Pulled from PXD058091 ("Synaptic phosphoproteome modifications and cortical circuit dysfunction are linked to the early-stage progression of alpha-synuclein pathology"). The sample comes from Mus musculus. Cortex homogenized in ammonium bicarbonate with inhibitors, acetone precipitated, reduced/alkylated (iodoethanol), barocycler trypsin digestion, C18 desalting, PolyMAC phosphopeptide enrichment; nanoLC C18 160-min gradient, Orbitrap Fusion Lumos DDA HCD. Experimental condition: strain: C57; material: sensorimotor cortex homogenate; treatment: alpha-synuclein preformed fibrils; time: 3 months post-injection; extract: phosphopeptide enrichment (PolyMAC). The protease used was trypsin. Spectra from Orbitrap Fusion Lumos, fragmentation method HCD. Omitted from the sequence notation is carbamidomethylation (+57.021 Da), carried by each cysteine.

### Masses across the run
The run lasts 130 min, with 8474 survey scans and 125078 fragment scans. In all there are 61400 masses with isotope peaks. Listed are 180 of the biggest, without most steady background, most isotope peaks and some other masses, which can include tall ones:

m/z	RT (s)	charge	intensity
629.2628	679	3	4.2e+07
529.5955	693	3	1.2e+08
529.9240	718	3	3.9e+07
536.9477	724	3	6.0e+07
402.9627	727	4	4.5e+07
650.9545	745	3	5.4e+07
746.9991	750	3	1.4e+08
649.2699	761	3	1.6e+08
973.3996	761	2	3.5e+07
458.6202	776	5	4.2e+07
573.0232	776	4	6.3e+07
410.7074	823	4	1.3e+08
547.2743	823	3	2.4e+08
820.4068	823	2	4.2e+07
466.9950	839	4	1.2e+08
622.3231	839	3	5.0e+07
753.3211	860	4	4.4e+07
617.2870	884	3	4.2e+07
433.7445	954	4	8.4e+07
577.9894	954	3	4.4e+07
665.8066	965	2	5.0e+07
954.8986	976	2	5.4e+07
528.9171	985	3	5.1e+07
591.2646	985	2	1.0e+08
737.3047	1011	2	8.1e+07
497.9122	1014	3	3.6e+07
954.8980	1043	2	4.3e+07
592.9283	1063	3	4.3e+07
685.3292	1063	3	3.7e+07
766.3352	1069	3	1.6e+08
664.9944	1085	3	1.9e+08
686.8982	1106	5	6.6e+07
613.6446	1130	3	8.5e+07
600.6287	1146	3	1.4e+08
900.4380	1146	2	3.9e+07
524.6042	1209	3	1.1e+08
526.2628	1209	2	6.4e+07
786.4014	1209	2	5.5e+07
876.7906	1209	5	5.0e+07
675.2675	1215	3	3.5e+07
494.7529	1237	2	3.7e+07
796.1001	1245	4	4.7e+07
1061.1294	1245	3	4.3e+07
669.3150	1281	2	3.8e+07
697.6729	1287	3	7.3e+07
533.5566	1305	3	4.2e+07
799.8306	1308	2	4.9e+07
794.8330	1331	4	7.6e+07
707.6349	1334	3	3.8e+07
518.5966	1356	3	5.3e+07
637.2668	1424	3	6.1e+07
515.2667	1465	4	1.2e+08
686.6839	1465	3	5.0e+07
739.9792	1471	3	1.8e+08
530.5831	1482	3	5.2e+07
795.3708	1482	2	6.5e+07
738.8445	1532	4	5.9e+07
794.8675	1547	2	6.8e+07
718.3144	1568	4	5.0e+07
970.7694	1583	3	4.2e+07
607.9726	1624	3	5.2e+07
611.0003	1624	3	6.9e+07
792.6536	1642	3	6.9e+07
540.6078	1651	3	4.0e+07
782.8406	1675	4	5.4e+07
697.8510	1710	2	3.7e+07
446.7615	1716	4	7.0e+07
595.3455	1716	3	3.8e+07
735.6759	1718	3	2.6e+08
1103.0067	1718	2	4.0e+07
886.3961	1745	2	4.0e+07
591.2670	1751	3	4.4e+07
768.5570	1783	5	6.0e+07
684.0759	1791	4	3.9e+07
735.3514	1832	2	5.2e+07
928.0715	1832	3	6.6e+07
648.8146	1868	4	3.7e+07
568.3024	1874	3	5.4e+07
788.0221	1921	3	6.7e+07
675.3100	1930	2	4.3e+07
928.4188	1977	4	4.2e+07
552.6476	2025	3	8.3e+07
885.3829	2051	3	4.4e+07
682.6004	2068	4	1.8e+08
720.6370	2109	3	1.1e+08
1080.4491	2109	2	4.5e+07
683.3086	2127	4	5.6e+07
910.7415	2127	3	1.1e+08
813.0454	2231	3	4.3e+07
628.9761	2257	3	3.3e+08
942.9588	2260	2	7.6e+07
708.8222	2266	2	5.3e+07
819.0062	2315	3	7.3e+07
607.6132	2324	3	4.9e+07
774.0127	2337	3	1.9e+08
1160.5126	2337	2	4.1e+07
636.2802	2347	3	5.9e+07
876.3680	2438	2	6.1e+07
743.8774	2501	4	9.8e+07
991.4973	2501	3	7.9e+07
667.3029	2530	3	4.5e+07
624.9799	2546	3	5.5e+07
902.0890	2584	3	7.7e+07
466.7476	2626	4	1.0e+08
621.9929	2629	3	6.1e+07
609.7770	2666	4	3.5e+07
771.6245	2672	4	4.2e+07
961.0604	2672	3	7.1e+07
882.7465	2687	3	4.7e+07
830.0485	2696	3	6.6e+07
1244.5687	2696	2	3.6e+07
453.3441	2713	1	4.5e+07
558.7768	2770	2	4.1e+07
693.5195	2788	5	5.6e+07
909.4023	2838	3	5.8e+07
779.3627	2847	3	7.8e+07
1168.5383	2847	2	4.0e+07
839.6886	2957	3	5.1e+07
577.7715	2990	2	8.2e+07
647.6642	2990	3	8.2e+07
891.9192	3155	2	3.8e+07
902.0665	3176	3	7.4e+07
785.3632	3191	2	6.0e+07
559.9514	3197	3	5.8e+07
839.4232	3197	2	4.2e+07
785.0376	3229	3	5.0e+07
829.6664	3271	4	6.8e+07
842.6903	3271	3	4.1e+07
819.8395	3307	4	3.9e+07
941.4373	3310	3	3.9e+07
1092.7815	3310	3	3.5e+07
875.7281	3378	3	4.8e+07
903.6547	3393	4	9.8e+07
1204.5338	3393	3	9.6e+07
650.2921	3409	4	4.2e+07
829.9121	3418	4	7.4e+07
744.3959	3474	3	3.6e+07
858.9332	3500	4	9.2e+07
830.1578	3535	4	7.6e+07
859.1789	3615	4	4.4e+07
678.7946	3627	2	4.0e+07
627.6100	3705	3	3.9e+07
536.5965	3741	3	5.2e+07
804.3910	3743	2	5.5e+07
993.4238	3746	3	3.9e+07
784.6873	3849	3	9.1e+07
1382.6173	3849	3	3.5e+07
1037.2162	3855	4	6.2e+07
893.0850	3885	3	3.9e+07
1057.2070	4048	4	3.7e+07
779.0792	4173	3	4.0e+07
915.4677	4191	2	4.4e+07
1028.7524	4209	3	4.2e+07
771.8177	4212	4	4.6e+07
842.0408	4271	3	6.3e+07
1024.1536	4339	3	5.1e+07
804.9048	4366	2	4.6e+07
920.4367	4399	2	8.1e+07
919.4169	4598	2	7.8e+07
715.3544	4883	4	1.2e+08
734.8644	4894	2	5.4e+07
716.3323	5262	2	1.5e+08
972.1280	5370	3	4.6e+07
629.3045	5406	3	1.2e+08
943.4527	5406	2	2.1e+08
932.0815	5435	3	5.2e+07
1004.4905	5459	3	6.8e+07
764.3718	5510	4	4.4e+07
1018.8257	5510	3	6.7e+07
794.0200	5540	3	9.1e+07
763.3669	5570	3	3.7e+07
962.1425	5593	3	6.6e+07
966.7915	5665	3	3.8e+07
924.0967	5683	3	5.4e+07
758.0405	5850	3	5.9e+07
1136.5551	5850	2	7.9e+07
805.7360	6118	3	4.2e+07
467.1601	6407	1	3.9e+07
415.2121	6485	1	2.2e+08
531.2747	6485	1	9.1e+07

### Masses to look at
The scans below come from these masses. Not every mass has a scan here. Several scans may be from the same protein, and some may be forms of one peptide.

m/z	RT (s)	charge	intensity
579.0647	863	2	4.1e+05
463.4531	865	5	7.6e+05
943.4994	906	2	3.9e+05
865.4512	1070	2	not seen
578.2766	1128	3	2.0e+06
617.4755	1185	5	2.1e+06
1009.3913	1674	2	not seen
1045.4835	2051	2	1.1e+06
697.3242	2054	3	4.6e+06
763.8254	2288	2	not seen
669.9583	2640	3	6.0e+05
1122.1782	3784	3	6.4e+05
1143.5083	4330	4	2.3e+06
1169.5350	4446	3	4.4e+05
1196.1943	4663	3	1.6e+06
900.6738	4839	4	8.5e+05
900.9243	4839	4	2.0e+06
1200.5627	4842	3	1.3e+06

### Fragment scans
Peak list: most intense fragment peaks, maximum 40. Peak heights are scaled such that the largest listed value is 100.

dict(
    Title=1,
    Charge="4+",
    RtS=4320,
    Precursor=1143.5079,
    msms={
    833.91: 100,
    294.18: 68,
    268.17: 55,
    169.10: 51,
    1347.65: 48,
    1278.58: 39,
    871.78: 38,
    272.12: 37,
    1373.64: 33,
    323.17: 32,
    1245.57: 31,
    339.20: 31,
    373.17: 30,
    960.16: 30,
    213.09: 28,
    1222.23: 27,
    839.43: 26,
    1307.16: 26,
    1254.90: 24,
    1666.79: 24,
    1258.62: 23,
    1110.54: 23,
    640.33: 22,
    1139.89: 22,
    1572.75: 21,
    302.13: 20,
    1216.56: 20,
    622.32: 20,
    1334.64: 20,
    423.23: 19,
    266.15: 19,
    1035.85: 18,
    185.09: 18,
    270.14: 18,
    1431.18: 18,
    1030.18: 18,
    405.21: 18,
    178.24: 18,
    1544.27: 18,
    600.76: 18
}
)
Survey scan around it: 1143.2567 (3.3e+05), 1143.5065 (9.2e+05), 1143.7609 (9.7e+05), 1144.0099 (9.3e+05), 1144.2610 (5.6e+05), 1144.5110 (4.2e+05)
Shortlist:
* AAETPAVASCWS[Phospho]GPQVS[Phospho]PEHKELSHSPPRENSFESSLEFK via the M+1 peak (speculative, 20%)
* AAETPAVASCWSGPQVS[Phospho]PEHKELSHS[Phospho]PPRENSFESSLEFK via the M+1 peak (speculative, 10%)
* AAETPAVAS[Phospho]CWSGPQVS[Phospho]PEHKELSHSPPRENSFESSLEFK via the M+1 peak (speculative, 10%)
* AAETPAVASCWSGPQVS[Phospho]PEHKELS[Phospho]HSPPRENSFESSLEFK via the M+1 peak (speculative, 5%)
* something unlisted (tentative, 55%)
The peaks do not settle the modification site.
Source protein: Serine/arginine repetitive matrix protein 2 (Srrm2, Q8BTI8), if the peptide is right
Identified fragments for the leading candidate: 294.18 y2, 423.23 y3, 839.43 y7, 1666.79 y14, 833.91 y14^2+, 1110.54 y19^2+, 272.12 b3, 373.17 b4, 640.33 b7, 405.21 y3-H2O, 1347.65 y23-NH3^2+, 622.32 b7-H2O, 268.17 internal-PAV, 270.14 internal-TPA, 302.13 internal-AET, 339.20 internal-PAVA

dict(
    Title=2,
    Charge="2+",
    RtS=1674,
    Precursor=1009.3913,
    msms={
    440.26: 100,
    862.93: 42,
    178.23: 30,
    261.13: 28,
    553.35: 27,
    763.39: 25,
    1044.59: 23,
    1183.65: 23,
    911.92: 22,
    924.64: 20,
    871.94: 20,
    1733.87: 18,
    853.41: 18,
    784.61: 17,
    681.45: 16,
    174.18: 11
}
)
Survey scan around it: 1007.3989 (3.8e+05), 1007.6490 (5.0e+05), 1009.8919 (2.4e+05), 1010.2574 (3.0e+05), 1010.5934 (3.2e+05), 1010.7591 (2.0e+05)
Shortlist:
* AQS[Phospho]GTDS[Phospho]S[Phospho]PEHKIPAPR (speculative, 30%)
* AQS[Phospho]GT[Phospho]DSS[Phospho]PEHKIPAPR (speculative, 25%)
* AQSGT[Phospho]DS[Phospho]S[Phospho]PEHKIPAPR (speculative, 20%)
* AQS[Phospho]GT[Phospho]DS[Phospho]SPEHKIPAPR (speculative, 5%)
The peaks do not settle the modification site.
Source protein: Serine/arginine repetitive matrix protein 2 (Srrm2, Q8BTI8)
Identified fragments for the leading candidate: 440.26 y4, 553.35 y5, 681.45 y6, 1044.59 y9

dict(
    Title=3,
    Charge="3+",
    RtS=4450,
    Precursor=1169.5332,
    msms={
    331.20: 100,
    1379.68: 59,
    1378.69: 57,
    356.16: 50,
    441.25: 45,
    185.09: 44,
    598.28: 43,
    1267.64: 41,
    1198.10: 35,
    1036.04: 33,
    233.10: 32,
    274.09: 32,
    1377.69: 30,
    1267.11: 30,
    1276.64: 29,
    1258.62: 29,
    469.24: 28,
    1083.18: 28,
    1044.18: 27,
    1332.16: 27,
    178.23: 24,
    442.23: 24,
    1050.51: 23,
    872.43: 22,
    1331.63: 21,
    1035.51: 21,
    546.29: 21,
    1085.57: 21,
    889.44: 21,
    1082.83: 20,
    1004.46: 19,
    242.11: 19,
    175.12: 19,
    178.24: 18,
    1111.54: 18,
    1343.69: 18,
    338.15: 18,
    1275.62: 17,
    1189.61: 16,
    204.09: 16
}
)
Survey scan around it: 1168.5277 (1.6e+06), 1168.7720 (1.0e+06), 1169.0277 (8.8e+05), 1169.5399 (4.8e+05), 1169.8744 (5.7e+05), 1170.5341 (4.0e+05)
Shortlist:
* EMPGSNIESS[Phospho]PEVEERPAVLSALDQSQSQPSK (speculative, 35%)
* EMPGSNIES[Phospho]SPEVEERPAVLSALDQSQSQPSK (speculative, 15%)
* EMPGS[Phospho]NIESSPEVEERPAVLSALDQSQSQPSK (speculative, 10%)
* something unlisted (tentative, 40%)
The peaks do not settle the modification site.
Source protein: Serine/arginine repetitive matrix protein 2 (Srrm2, Q8BTI8), if the peptide is right
Identified fragments for the leading candidate: 331.20 y3, 546.29 y5, 889.44 y8, 1004.46 y9, 1275.62 y12, 1035.51 y19^2+, 1198.10 y22^2+, 441.25 y4-H2O, 442.23 y4-NH3, 1189.61 y22-NH3^2+, 233.10 a2, 242.11 internal-PGS, 356.16 internal-PGSN, 469.24 internal-PGSNI, 598.28 internal-PGSNIE

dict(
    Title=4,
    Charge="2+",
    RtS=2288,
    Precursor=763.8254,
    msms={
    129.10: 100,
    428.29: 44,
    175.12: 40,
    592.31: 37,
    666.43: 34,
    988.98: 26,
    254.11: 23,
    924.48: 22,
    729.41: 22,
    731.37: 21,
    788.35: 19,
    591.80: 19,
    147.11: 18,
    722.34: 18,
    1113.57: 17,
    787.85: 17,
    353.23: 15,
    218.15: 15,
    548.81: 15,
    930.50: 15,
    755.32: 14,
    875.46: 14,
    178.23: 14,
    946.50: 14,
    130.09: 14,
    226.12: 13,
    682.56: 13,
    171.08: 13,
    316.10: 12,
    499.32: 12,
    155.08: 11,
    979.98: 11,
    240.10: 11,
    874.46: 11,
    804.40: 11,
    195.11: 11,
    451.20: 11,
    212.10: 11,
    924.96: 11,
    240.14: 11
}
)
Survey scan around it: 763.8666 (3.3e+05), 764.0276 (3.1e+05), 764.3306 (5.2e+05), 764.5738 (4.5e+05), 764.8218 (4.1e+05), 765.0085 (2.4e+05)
Shortlist:
* DMS[Phospho]PSAETEAPLAK (firm, 98%)
Source protein: Microtubule-associated protein 4 (Map4, P27546)
Identified fragments: 147.11 y1, 218.15 y2, 428.29 y4, 499.32 y5, 729.41 y7, 1113.57 y11, 129.10 y1-H2O, 130.09 y1-NH3, 591.80 y12-H3PO4^2+, 316.10 b3-H3PO4, 755.32 prec-NH3^2+

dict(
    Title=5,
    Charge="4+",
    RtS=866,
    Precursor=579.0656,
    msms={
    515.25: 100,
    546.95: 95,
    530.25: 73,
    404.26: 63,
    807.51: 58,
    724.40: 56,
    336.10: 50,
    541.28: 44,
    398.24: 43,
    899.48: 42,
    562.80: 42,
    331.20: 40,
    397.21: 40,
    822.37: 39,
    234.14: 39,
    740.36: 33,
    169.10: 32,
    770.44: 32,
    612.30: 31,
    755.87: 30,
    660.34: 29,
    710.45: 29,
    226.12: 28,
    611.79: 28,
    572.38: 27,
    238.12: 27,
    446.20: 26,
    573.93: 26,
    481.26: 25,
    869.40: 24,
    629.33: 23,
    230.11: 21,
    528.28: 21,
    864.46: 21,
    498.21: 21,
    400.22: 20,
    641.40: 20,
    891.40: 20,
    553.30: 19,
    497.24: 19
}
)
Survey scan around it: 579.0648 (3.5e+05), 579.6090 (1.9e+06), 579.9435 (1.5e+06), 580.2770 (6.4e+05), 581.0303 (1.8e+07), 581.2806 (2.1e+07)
Shortlist:
* VAEKRTS[Phospho]PSKPSSAPALKPGPK (tentative, 40%)
* VAEKRTSPS[Phospho]KPSSAPALKPGPK (speculative, 10%)
* something unlisted (tentative, 50%)
The peaks do not settle the modification site.
Source protein: Microtubule-associated protein 4 (Map4, P27546), if the peptide is right
Identified fragments for the leading candidate: 398.24 y4, 710.45 y7, 807.51 y8, 404.26 y8^2+, 629.33 y18^3+

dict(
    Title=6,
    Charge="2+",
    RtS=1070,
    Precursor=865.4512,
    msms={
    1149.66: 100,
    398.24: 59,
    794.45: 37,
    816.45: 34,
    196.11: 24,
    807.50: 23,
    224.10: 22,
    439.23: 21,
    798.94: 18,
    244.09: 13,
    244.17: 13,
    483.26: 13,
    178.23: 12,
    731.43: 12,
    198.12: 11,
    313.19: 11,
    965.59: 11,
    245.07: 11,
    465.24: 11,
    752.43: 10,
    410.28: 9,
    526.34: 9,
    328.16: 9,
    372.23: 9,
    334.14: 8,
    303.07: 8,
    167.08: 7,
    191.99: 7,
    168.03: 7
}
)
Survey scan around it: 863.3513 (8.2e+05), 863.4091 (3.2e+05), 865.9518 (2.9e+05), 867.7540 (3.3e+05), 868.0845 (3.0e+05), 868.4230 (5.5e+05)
Shortlist:
* TS[Phospho]PSKPSSAPALKPGPK (fair, 65%)
* T[Phospho]SPSKPSSAPALKPGPK (speculative, 20%)
* something unlisted (speculative, 15%)
The peaks do not settle the modification site.
Source protein: Microtubule-associated protein 4 (Map4, P27546)
Identified fragments for the leading candidate: 244.17 y2, 398.24 y4, 526.34 y5, 807.50 y8, 965.59 y10, 1149.66 y12, 731.43 y15^2+, 483.26 b5-H3PO4, 816.45 prec-H3PO4^2+, 313.19 internal-PSK, 410.28 internal-PALK

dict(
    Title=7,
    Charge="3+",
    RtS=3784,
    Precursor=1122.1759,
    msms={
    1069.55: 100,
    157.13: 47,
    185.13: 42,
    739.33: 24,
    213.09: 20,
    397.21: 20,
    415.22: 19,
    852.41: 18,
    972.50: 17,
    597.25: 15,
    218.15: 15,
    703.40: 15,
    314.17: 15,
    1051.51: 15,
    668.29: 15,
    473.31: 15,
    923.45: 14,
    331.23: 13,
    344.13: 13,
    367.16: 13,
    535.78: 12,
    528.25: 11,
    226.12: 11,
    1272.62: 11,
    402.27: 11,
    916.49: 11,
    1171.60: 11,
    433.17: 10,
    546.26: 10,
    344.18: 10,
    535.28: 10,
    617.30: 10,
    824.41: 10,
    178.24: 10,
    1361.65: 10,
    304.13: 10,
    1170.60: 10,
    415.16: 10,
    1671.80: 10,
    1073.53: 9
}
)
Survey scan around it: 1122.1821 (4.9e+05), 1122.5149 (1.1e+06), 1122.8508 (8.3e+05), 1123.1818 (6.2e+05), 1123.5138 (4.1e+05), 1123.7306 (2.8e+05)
Shortlist:
* ALETMAEQTTDVVHS[Phospho]PSTDTTPGPDTEAALAK (fair, 65%)
* ALETMAEQT[Phospho]TDVVHSPSTDTTPGPDTEAALAK (speculative, 10%)
* ALETMAEQTT[Phospho]DVVHSPSTDTTPGPDTEAALAK (speculative, 10%)
* something unlisted (speculative, 15%)
The peaks do not settle the modification site.
Source protein: Microtubule-associated protein 4 (Map4, P27546)
Identified fragments for the leading candidate: 218.15 y2, 331.23 y3, 402.27 y4, 473.31 y5, 703.40 y7, 972.50 y10, 1069.55 y11, 535.28 y11^2+, 1170.60 y12, 1671.80 y17, 185.13 b2, 314.17 b3, 415.22 b4, 546.26 b5, 617.30 b6, 397.21 b4-H2O, 528.25 b5-H2O, 157.13 a2, 213.09 internal-PD, 304.13 internal-TMA, 344.18 internal-LET, 367.16 internal-PGPD, 433.17 internal-ETMA, 597.25 internal-PGPDTE, 535.78 y11^2+ isotope, 1171.60 y12 isotope

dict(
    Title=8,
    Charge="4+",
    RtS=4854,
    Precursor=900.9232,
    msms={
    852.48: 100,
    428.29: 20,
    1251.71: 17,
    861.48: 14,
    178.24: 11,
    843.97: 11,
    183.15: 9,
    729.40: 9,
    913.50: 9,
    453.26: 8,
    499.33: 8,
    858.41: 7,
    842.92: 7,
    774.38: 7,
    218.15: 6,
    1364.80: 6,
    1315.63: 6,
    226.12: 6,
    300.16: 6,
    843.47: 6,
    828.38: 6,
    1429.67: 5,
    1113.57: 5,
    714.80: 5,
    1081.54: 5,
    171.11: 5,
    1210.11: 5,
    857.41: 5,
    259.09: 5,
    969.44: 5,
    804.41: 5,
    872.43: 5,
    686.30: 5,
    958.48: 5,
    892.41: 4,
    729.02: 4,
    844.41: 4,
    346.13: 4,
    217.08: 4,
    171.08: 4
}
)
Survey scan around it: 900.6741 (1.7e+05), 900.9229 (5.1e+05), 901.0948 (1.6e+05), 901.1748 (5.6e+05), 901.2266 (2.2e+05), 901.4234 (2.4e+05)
Shortlist:
* VAEFNNVTPLSEEEVTSVKDMS[Phospho]PSAETEAPLAK via the M+1 peak (tentative, 50%)
* VAEFNNVT[Phospho]PLSEEEVTSVKDMSPSAETEAPLAK via the M+1 peak (speculative, 15%)
* VAEFNNVTPLSEEEVTS[Phospho]VKDMSPSAETEAPLAK via the M+1 peak (speculative, 10%)
* VAEFNNVTPLS[Phospho]EEEVTSVKDMSPSAETEAPLAK via the M+1 peak (speculative, 5%)
* something unlisted (speculative, 20%)
The peaks do not settle the modification site.
Source protein: Microtubule-associated protein 4 (Map4, P27546)
Identified fragments for the leading candidate: 218.15 y2, 428.29 y4, 499.33 y5, 729.40 y7, 1113.57 y11, 171.11 b2, 300.16 b3, 774.38 b7, 857.41 b8-H2O, 858.41 b8-NH3

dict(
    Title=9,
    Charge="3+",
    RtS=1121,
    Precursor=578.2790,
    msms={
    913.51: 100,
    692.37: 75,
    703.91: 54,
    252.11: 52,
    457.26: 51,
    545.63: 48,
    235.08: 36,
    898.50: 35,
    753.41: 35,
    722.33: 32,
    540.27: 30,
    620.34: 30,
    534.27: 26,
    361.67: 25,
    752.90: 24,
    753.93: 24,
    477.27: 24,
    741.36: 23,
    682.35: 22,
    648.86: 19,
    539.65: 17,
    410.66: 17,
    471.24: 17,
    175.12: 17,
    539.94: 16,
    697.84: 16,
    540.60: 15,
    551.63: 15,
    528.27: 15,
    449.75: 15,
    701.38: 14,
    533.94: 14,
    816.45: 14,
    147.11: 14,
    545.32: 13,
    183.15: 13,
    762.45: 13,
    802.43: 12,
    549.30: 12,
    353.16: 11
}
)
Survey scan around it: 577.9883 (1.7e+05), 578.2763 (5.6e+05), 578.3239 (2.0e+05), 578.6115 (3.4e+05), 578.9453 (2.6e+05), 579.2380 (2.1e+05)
Shortlist:
* NHSGS[Phospho]RTPPVALSSSR (tentative, 60%)
* NHSGSRT[Phospho]PPVALSSSR (speculative, 25%)
The peaks do not settle the modification site.
Source protein: Serine/arginine repetitive matrix protein 2 (Srrm2, Q8BTI8)
Identified fragments for the leading candidate: 175.12 y1, 549.30 y5, 620.34 y6, 816.45 y8, 913.51 y9, 457.26 y9^2+, 697.84 y13^2+, 741.36 y14^2+, 252.11 b2, 410.66 b7^2+, 648.86 y13-H3PO4^2+, 692.37 y14-H3PO4^2+, 235.08 b2-NH3, 722.33 b7-H3PO4, 361.67 b7-H3PO4^2+

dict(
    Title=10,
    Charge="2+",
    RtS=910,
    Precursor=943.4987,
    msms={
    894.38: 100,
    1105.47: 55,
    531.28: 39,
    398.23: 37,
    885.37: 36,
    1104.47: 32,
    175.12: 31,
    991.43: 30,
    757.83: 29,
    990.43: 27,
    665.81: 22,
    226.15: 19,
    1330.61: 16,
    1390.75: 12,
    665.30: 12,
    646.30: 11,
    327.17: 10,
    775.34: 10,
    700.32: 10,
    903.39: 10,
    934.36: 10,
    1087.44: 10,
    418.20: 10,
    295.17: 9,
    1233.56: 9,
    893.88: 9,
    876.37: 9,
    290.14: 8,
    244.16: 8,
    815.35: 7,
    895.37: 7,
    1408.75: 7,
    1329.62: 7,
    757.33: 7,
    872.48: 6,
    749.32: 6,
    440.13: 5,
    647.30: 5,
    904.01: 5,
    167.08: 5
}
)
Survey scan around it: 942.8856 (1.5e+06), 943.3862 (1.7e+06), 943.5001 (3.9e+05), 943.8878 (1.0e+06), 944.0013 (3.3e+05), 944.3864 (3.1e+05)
Shortlist:
* RTS[Phospho]PSKPSSAPALKPGPK (speculative, 30%)
* RTSPSKPSS[Phospho]APALKPGPK (speculative, 10%)
* RTSPSKPS[Phospho]SAPALKPGPK (speculative, 10%)
* RTSPS[Phospho]KPSSAPALKPGPK (speculative, 5%)
* something unlisted (tentative, 45%)
The peaks do not settle the modification site.
Source protein: Microtubule-associated protein 4 (Map4, P27546), if the peptide is right
Identified fragments for the leading candidate: 244.16 y2, 398.23 y4, 327.17 b3-H3PO4, 903.39 b8-H2O, 990.43 b9-H2O, 991.43 b9-NH3

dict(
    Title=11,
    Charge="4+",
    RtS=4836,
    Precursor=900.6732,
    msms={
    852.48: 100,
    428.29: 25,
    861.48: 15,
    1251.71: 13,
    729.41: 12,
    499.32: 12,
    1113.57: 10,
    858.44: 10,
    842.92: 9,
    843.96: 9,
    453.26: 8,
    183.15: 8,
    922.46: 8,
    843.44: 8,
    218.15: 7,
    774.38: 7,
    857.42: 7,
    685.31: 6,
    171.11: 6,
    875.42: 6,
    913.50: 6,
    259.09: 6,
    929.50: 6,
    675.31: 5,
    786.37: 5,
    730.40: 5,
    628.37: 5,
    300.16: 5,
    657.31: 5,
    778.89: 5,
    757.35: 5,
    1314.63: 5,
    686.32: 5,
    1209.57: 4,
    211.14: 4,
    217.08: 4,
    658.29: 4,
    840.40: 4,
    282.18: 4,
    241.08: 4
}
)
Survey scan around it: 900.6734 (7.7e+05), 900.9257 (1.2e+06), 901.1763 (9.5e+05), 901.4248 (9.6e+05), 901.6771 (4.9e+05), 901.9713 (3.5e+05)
Relative to scan 4, this peptide measures about 2073.03 Da heavier. Shared peaks include scan 4's y2, y4, y5, y7 and y11.
Shortlist:
* VAEFNNVTPLSEEEVTSVKDMS[Phospho]PSAETEAPLAK (good, 85%)
* something unlisted (speculative, 15%)
Source protein: Microtubule-associated protein 4 (Map4, P27546)
Identified fragments: 218.15 y2, 428.29 y4, 499.32 y5, 628.37 y6, 729.41 y7, 929.50 y9, 1113.57 y11, 171.11 b2, 300.16 b3, 675.31 b6, 774.38 b7, 875.42 b8, 778.89 y15-H3PO4^2+, 922.46 y18-H3PO4^2+, 657.31 b6-H2O, 658.29 b6-NH3, 757.35 b7-NH3, 857.42 b8-H2O, 282.18 internal-APL, 685.31 internal-PLSEEE

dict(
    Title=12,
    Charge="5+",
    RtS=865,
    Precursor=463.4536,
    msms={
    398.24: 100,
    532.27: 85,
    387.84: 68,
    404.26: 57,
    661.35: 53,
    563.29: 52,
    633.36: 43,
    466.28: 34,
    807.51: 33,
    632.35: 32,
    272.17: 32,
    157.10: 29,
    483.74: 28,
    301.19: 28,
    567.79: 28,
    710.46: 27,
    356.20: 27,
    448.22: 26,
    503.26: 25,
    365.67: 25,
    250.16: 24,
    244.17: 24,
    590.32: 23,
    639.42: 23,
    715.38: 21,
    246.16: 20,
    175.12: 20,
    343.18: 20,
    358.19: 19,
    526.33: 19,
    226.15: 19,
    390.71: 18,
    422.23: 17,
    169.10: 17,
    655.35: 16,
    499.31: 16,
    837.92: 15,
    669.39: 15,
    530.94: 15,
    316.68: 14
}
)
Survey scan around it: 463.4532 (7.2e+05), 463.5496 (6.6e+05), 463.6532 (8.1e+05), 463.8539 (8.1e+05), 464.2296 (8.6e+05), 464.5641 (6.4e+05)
Shortlist:
* VAEKRTS[Phospho]PSKPSSAPALKPGPK (tentative, 50%)
* VAEKRTSPS[Phospho]KPSSAPALKPGPK (speculative, 15%)
* VAEKRTSPSKPS[Phospho]SAPALKPGPK (speculative, 10%)
* VAEKRTSPSKPSS[Phospho]APALKPGPK (speculative, 10%)
* something unlisted (speculative, 15%)
The peaks do not settle the modification site.
Source protein: Microtubule-associated protein 4 (Map4, P27546)
Identified fragments for the leading candidate: 244.17 y2, 301.19 y3, 398.24 y4, 526.33 y5, 639.42 y6, 710.46 y7, 807.51 y8, 404.26 y8^2+, 837.92 b16^2+, 226.15 y2-H2O

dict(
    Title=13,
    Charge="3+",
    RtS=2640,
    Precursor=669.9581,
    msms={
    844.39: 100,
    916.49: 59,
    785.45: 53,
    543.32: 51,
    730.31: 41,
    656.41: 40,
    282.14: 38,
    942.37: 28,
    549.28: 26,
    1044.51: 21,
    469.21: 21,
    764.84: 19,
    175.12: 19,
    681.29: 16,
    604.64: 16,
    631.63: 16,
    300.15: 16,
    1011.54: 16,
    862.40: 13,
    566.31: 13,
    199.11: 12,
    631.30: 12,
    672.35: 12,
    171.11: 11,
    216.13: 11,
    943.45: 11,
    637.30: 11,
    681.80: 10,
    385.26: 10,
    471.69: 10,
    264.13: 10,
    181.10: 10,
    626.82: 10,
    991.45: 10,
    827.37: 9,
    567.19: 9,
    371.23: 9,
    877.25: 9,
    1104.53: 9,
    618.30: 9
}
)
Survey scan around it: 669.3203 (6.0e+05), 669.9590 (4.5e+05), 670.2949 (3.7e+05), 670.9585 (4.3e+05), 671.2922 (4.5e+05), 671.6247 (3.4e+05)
Shortlist:
* S[Phospho]RSSS[Phospho]PDSKMELGTPLR (speculative, 35%)
* SRSS[Phospho]S[Phospho]PDSKMELGTPLR (speculative, 25%)
* SRS[Phospho]SS[Phospho]PDSKMELGTPLR (speculative, 20%)
* S[Phospho]RS[Phospho]SSPDSKMELGTPLR (speculative, 10%)
* something unlisted (speculative, 10%)
The peaks do not settle the modification site.
Source protein: Serine/arginine repetitive matrix protein 2 (Srrm2, Q8BTI8)
Identified fragments for the leading candidate: 175.12 y1, 385.26 y3, 543.32 y5, 656.41 y6, 785.45 y7, 916.49 y8, 566.31 y10^2+, 672.35 y12^2+, 877.25 b7, 567.19 b5-H3PO4, 282.14 internal-ELG-H2O, 300.15 internal-ELG

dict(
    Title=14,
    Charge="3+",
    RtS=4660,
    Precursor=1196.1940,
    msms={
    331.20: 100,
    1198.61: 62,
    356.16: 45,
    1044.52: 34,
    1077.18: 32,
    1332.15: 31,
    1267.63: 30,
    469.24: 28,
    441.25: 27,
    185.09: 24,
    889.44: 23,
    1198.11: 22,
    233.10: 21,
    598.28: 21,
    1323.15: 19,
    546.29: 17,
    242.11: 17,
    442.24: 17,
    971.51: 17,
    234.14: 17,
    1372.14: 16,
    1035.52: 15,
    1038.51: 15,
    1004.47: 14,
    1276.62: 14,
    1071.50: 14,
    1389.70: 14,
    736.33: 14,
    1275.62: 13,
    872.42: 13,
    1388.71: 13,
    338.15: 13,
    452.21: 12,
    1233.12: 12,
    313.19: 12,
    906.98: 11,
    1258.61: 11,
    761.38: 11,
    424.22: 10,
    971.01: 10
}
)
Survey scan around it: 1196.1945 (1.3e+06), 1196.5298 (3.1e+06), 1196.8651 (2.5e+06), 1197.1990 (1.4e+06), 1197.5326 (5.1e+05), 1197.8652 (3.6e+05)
Shortlist:
* EMPGS[Phospho]NIESS[Phospho]PEVEERPAVLSALDQSQSQPSK (tentative, 50%)
* EMPGSNIES[Phospho]S[Phospho]PEVEERPAVLSALDQSQSQPSK (speculative, 25%)
* EMPGS[Phospho]NIES[Phospho]SPEVEERPAVLSALDQSQSQPSK (speculative, 15%)
The peaks do not settle the modification site.
Source protein: Serine/arginine repetitive matrix protein 2 (Srrm2, Q8BTI8)
Identified fragments for the leading candidate: 234.14 y2, 331.20 y3, 546.29 y5, 761.38 y7, 889.44 y8, 1004.47 y9, 1275.62 y12, 1388.71 y13, 971.01 y18^2+, 1035.52 y19^2+, 1198.11 y22^2+, 313.19 y3-H2O, 441.25 y4-H2O, 442.24 y4-NH3, 872.42 y8-NH3, 1258.61 y12-NH3, 233.10 a2, 185.09 internal-PS, 971.51 y18^2+ isotope, 1198.61 y22^2+ isotope, 1276.62 y12 isotope, 1389.70 y13 isotope

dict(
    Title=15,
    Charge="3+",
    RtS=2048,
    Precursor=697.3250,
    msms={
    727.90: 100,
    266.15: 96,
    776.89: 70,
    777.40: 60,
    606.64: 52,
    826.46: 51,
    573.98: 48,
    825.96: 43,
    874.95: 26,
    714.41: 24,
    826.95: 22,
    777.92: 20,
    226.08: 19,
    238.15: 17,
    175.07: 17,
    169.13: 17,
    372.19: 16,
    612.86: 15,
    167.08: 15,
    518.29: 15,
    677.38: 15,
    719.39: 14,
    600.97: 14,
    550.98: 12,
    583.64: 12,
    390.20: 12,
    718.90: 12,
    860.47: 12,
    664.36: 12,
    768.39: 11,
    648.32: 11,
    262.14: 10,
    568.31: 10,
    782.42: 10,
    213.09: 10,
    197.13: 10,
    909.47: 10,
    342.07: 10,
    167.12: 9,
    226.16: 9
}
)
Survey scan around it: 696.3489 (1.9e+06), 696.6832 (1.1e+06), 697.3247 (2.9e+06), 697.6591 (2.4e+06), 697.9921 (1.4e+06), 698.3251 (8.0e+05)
Shortlist:
* SSS[Phospho]PVTELTARS[Phospho]PVKQDK (good, 85%)
* SSS[Phospho]PVTELT[Phospho]ARSPVKQDK (speculative, 10%)
The peaks do not settle the modification site.
Source protein: Serine/arginine repetitive matrix protein 2 (Srrm2, Q8BTI8)
Identified fragments for the leading candidate: 262.14 y2, 390.20 y3, 518.29 y4, 714.41 y6, 776.89 y13^2+, 874.95 y15^2+, 583.64 y15^3+, 175.07 b2, 342.07 b3, 372.19 y3-H2O, 612.86 y11-H3PO4^2+, 677.38 y12-H3PO4^2+, 727.90 y13-H3PO4^2+, 825.96 y15-H3PO4^2+, 909.47 y16-H3PO4^2+, 568.31 internal-PVKQD

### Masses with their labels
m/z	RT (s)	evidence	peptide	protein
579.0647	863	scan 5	VAEKRTS[Phospho]PSKPSSAPALKPGPK (only a guess)	Map4, if the peptide is right
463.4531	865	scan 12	VAEKRTS[Phospho]PSKPSSAPALKPGPK (site uncertain)	Map4
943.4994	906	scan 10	RTS[Phospho]PSKPSSAPALKPGPK (only a guess)	Map4, if the peptide is right
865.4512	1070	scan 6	TS[Phospho]PSKPSSAPALKPGPK (site uncertain)	Map4
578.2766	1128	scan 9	NHSGS[Phospho]RTPPVALSSSR (site uncertain)	Srrm2
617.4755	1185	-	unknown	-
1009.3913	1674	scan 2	AQS[Phospho]GTDS[Phospho]S[Phospho]PEHKIPAPR (site uncertain)	Srrm2
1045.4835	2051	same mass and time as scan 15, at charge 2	SSS[Phospho]PVTELTARS[Phospho]PVKQDK (site uncertain)	Srrm2
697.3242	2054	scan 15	SSS[Phospho]PVTELTARS[Phospho]PVKQDK (site uncertain)	Srrm2
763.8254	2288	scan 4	DMS[Phospho]PSAETEAPLAK	Map4
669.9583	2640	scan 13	S[Phospho]RSSS[Phospho]PDSKMELGTPLR (site uncertain)	Srrm2
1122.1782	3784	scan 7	ALETMAEQTTDVVHS[Phospho]PSTDTTPGPDTEAALAK (site uncertain)	Map4
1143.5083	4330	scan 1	AAETPAVASCWS[Phospho]GPQVS[Phospho]PEHKELSHSPPRENSFESSLEFK via the M+1 peak (only a guess)	Srrm2, if the peptide is right
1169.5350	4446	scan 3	EMPGSNIESS[Phospho]PEVEERPAVLSALDQSQSQPSK (only a guess)	Srrm2, if the peptide is right
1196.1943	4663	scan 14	EMPGS[Phospho]NIESS[Phospho]PEVEERPAVLSALDQSQSQPSK (site uncertain)	Srrm2
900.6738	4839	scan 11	VAEFNNVTPLSEEEVTSVKDMS[Phospho]PSAETEAPLAK	Map4
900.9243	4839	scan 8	VAEFNNVTPLSEEEVTSVKDMS[Phospho]PSAETEAPLAK via the M+1 peak (site uncertain)	Map4
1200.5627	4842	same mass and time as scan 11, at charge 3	VAEFNNVTPLSEEEVTSVKDMS[Phospho]PSAETEAPLAK	Map4

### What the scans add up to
- Scans 2, 9, 13, 14 and 15: 5 peptides of Serine/arginine repetitive matrix protein 2 (Srrm2, Q8BTI8). These scans cover residues 942-958, 1066-1083, 1221-1252, 1570-1586 and 2050-2065 of its 2703 residues. Scans 1 and 3 may belong here too.
- Scans 4, 6, 7, 8, 11 and 12: 5 peptides of Microtubule-associated protein 4 (Map4, P27546). These scans cover residues 240-271, 496-528 and 754-775 of its 1125 residues. Scans 5 and 10 may belong here too.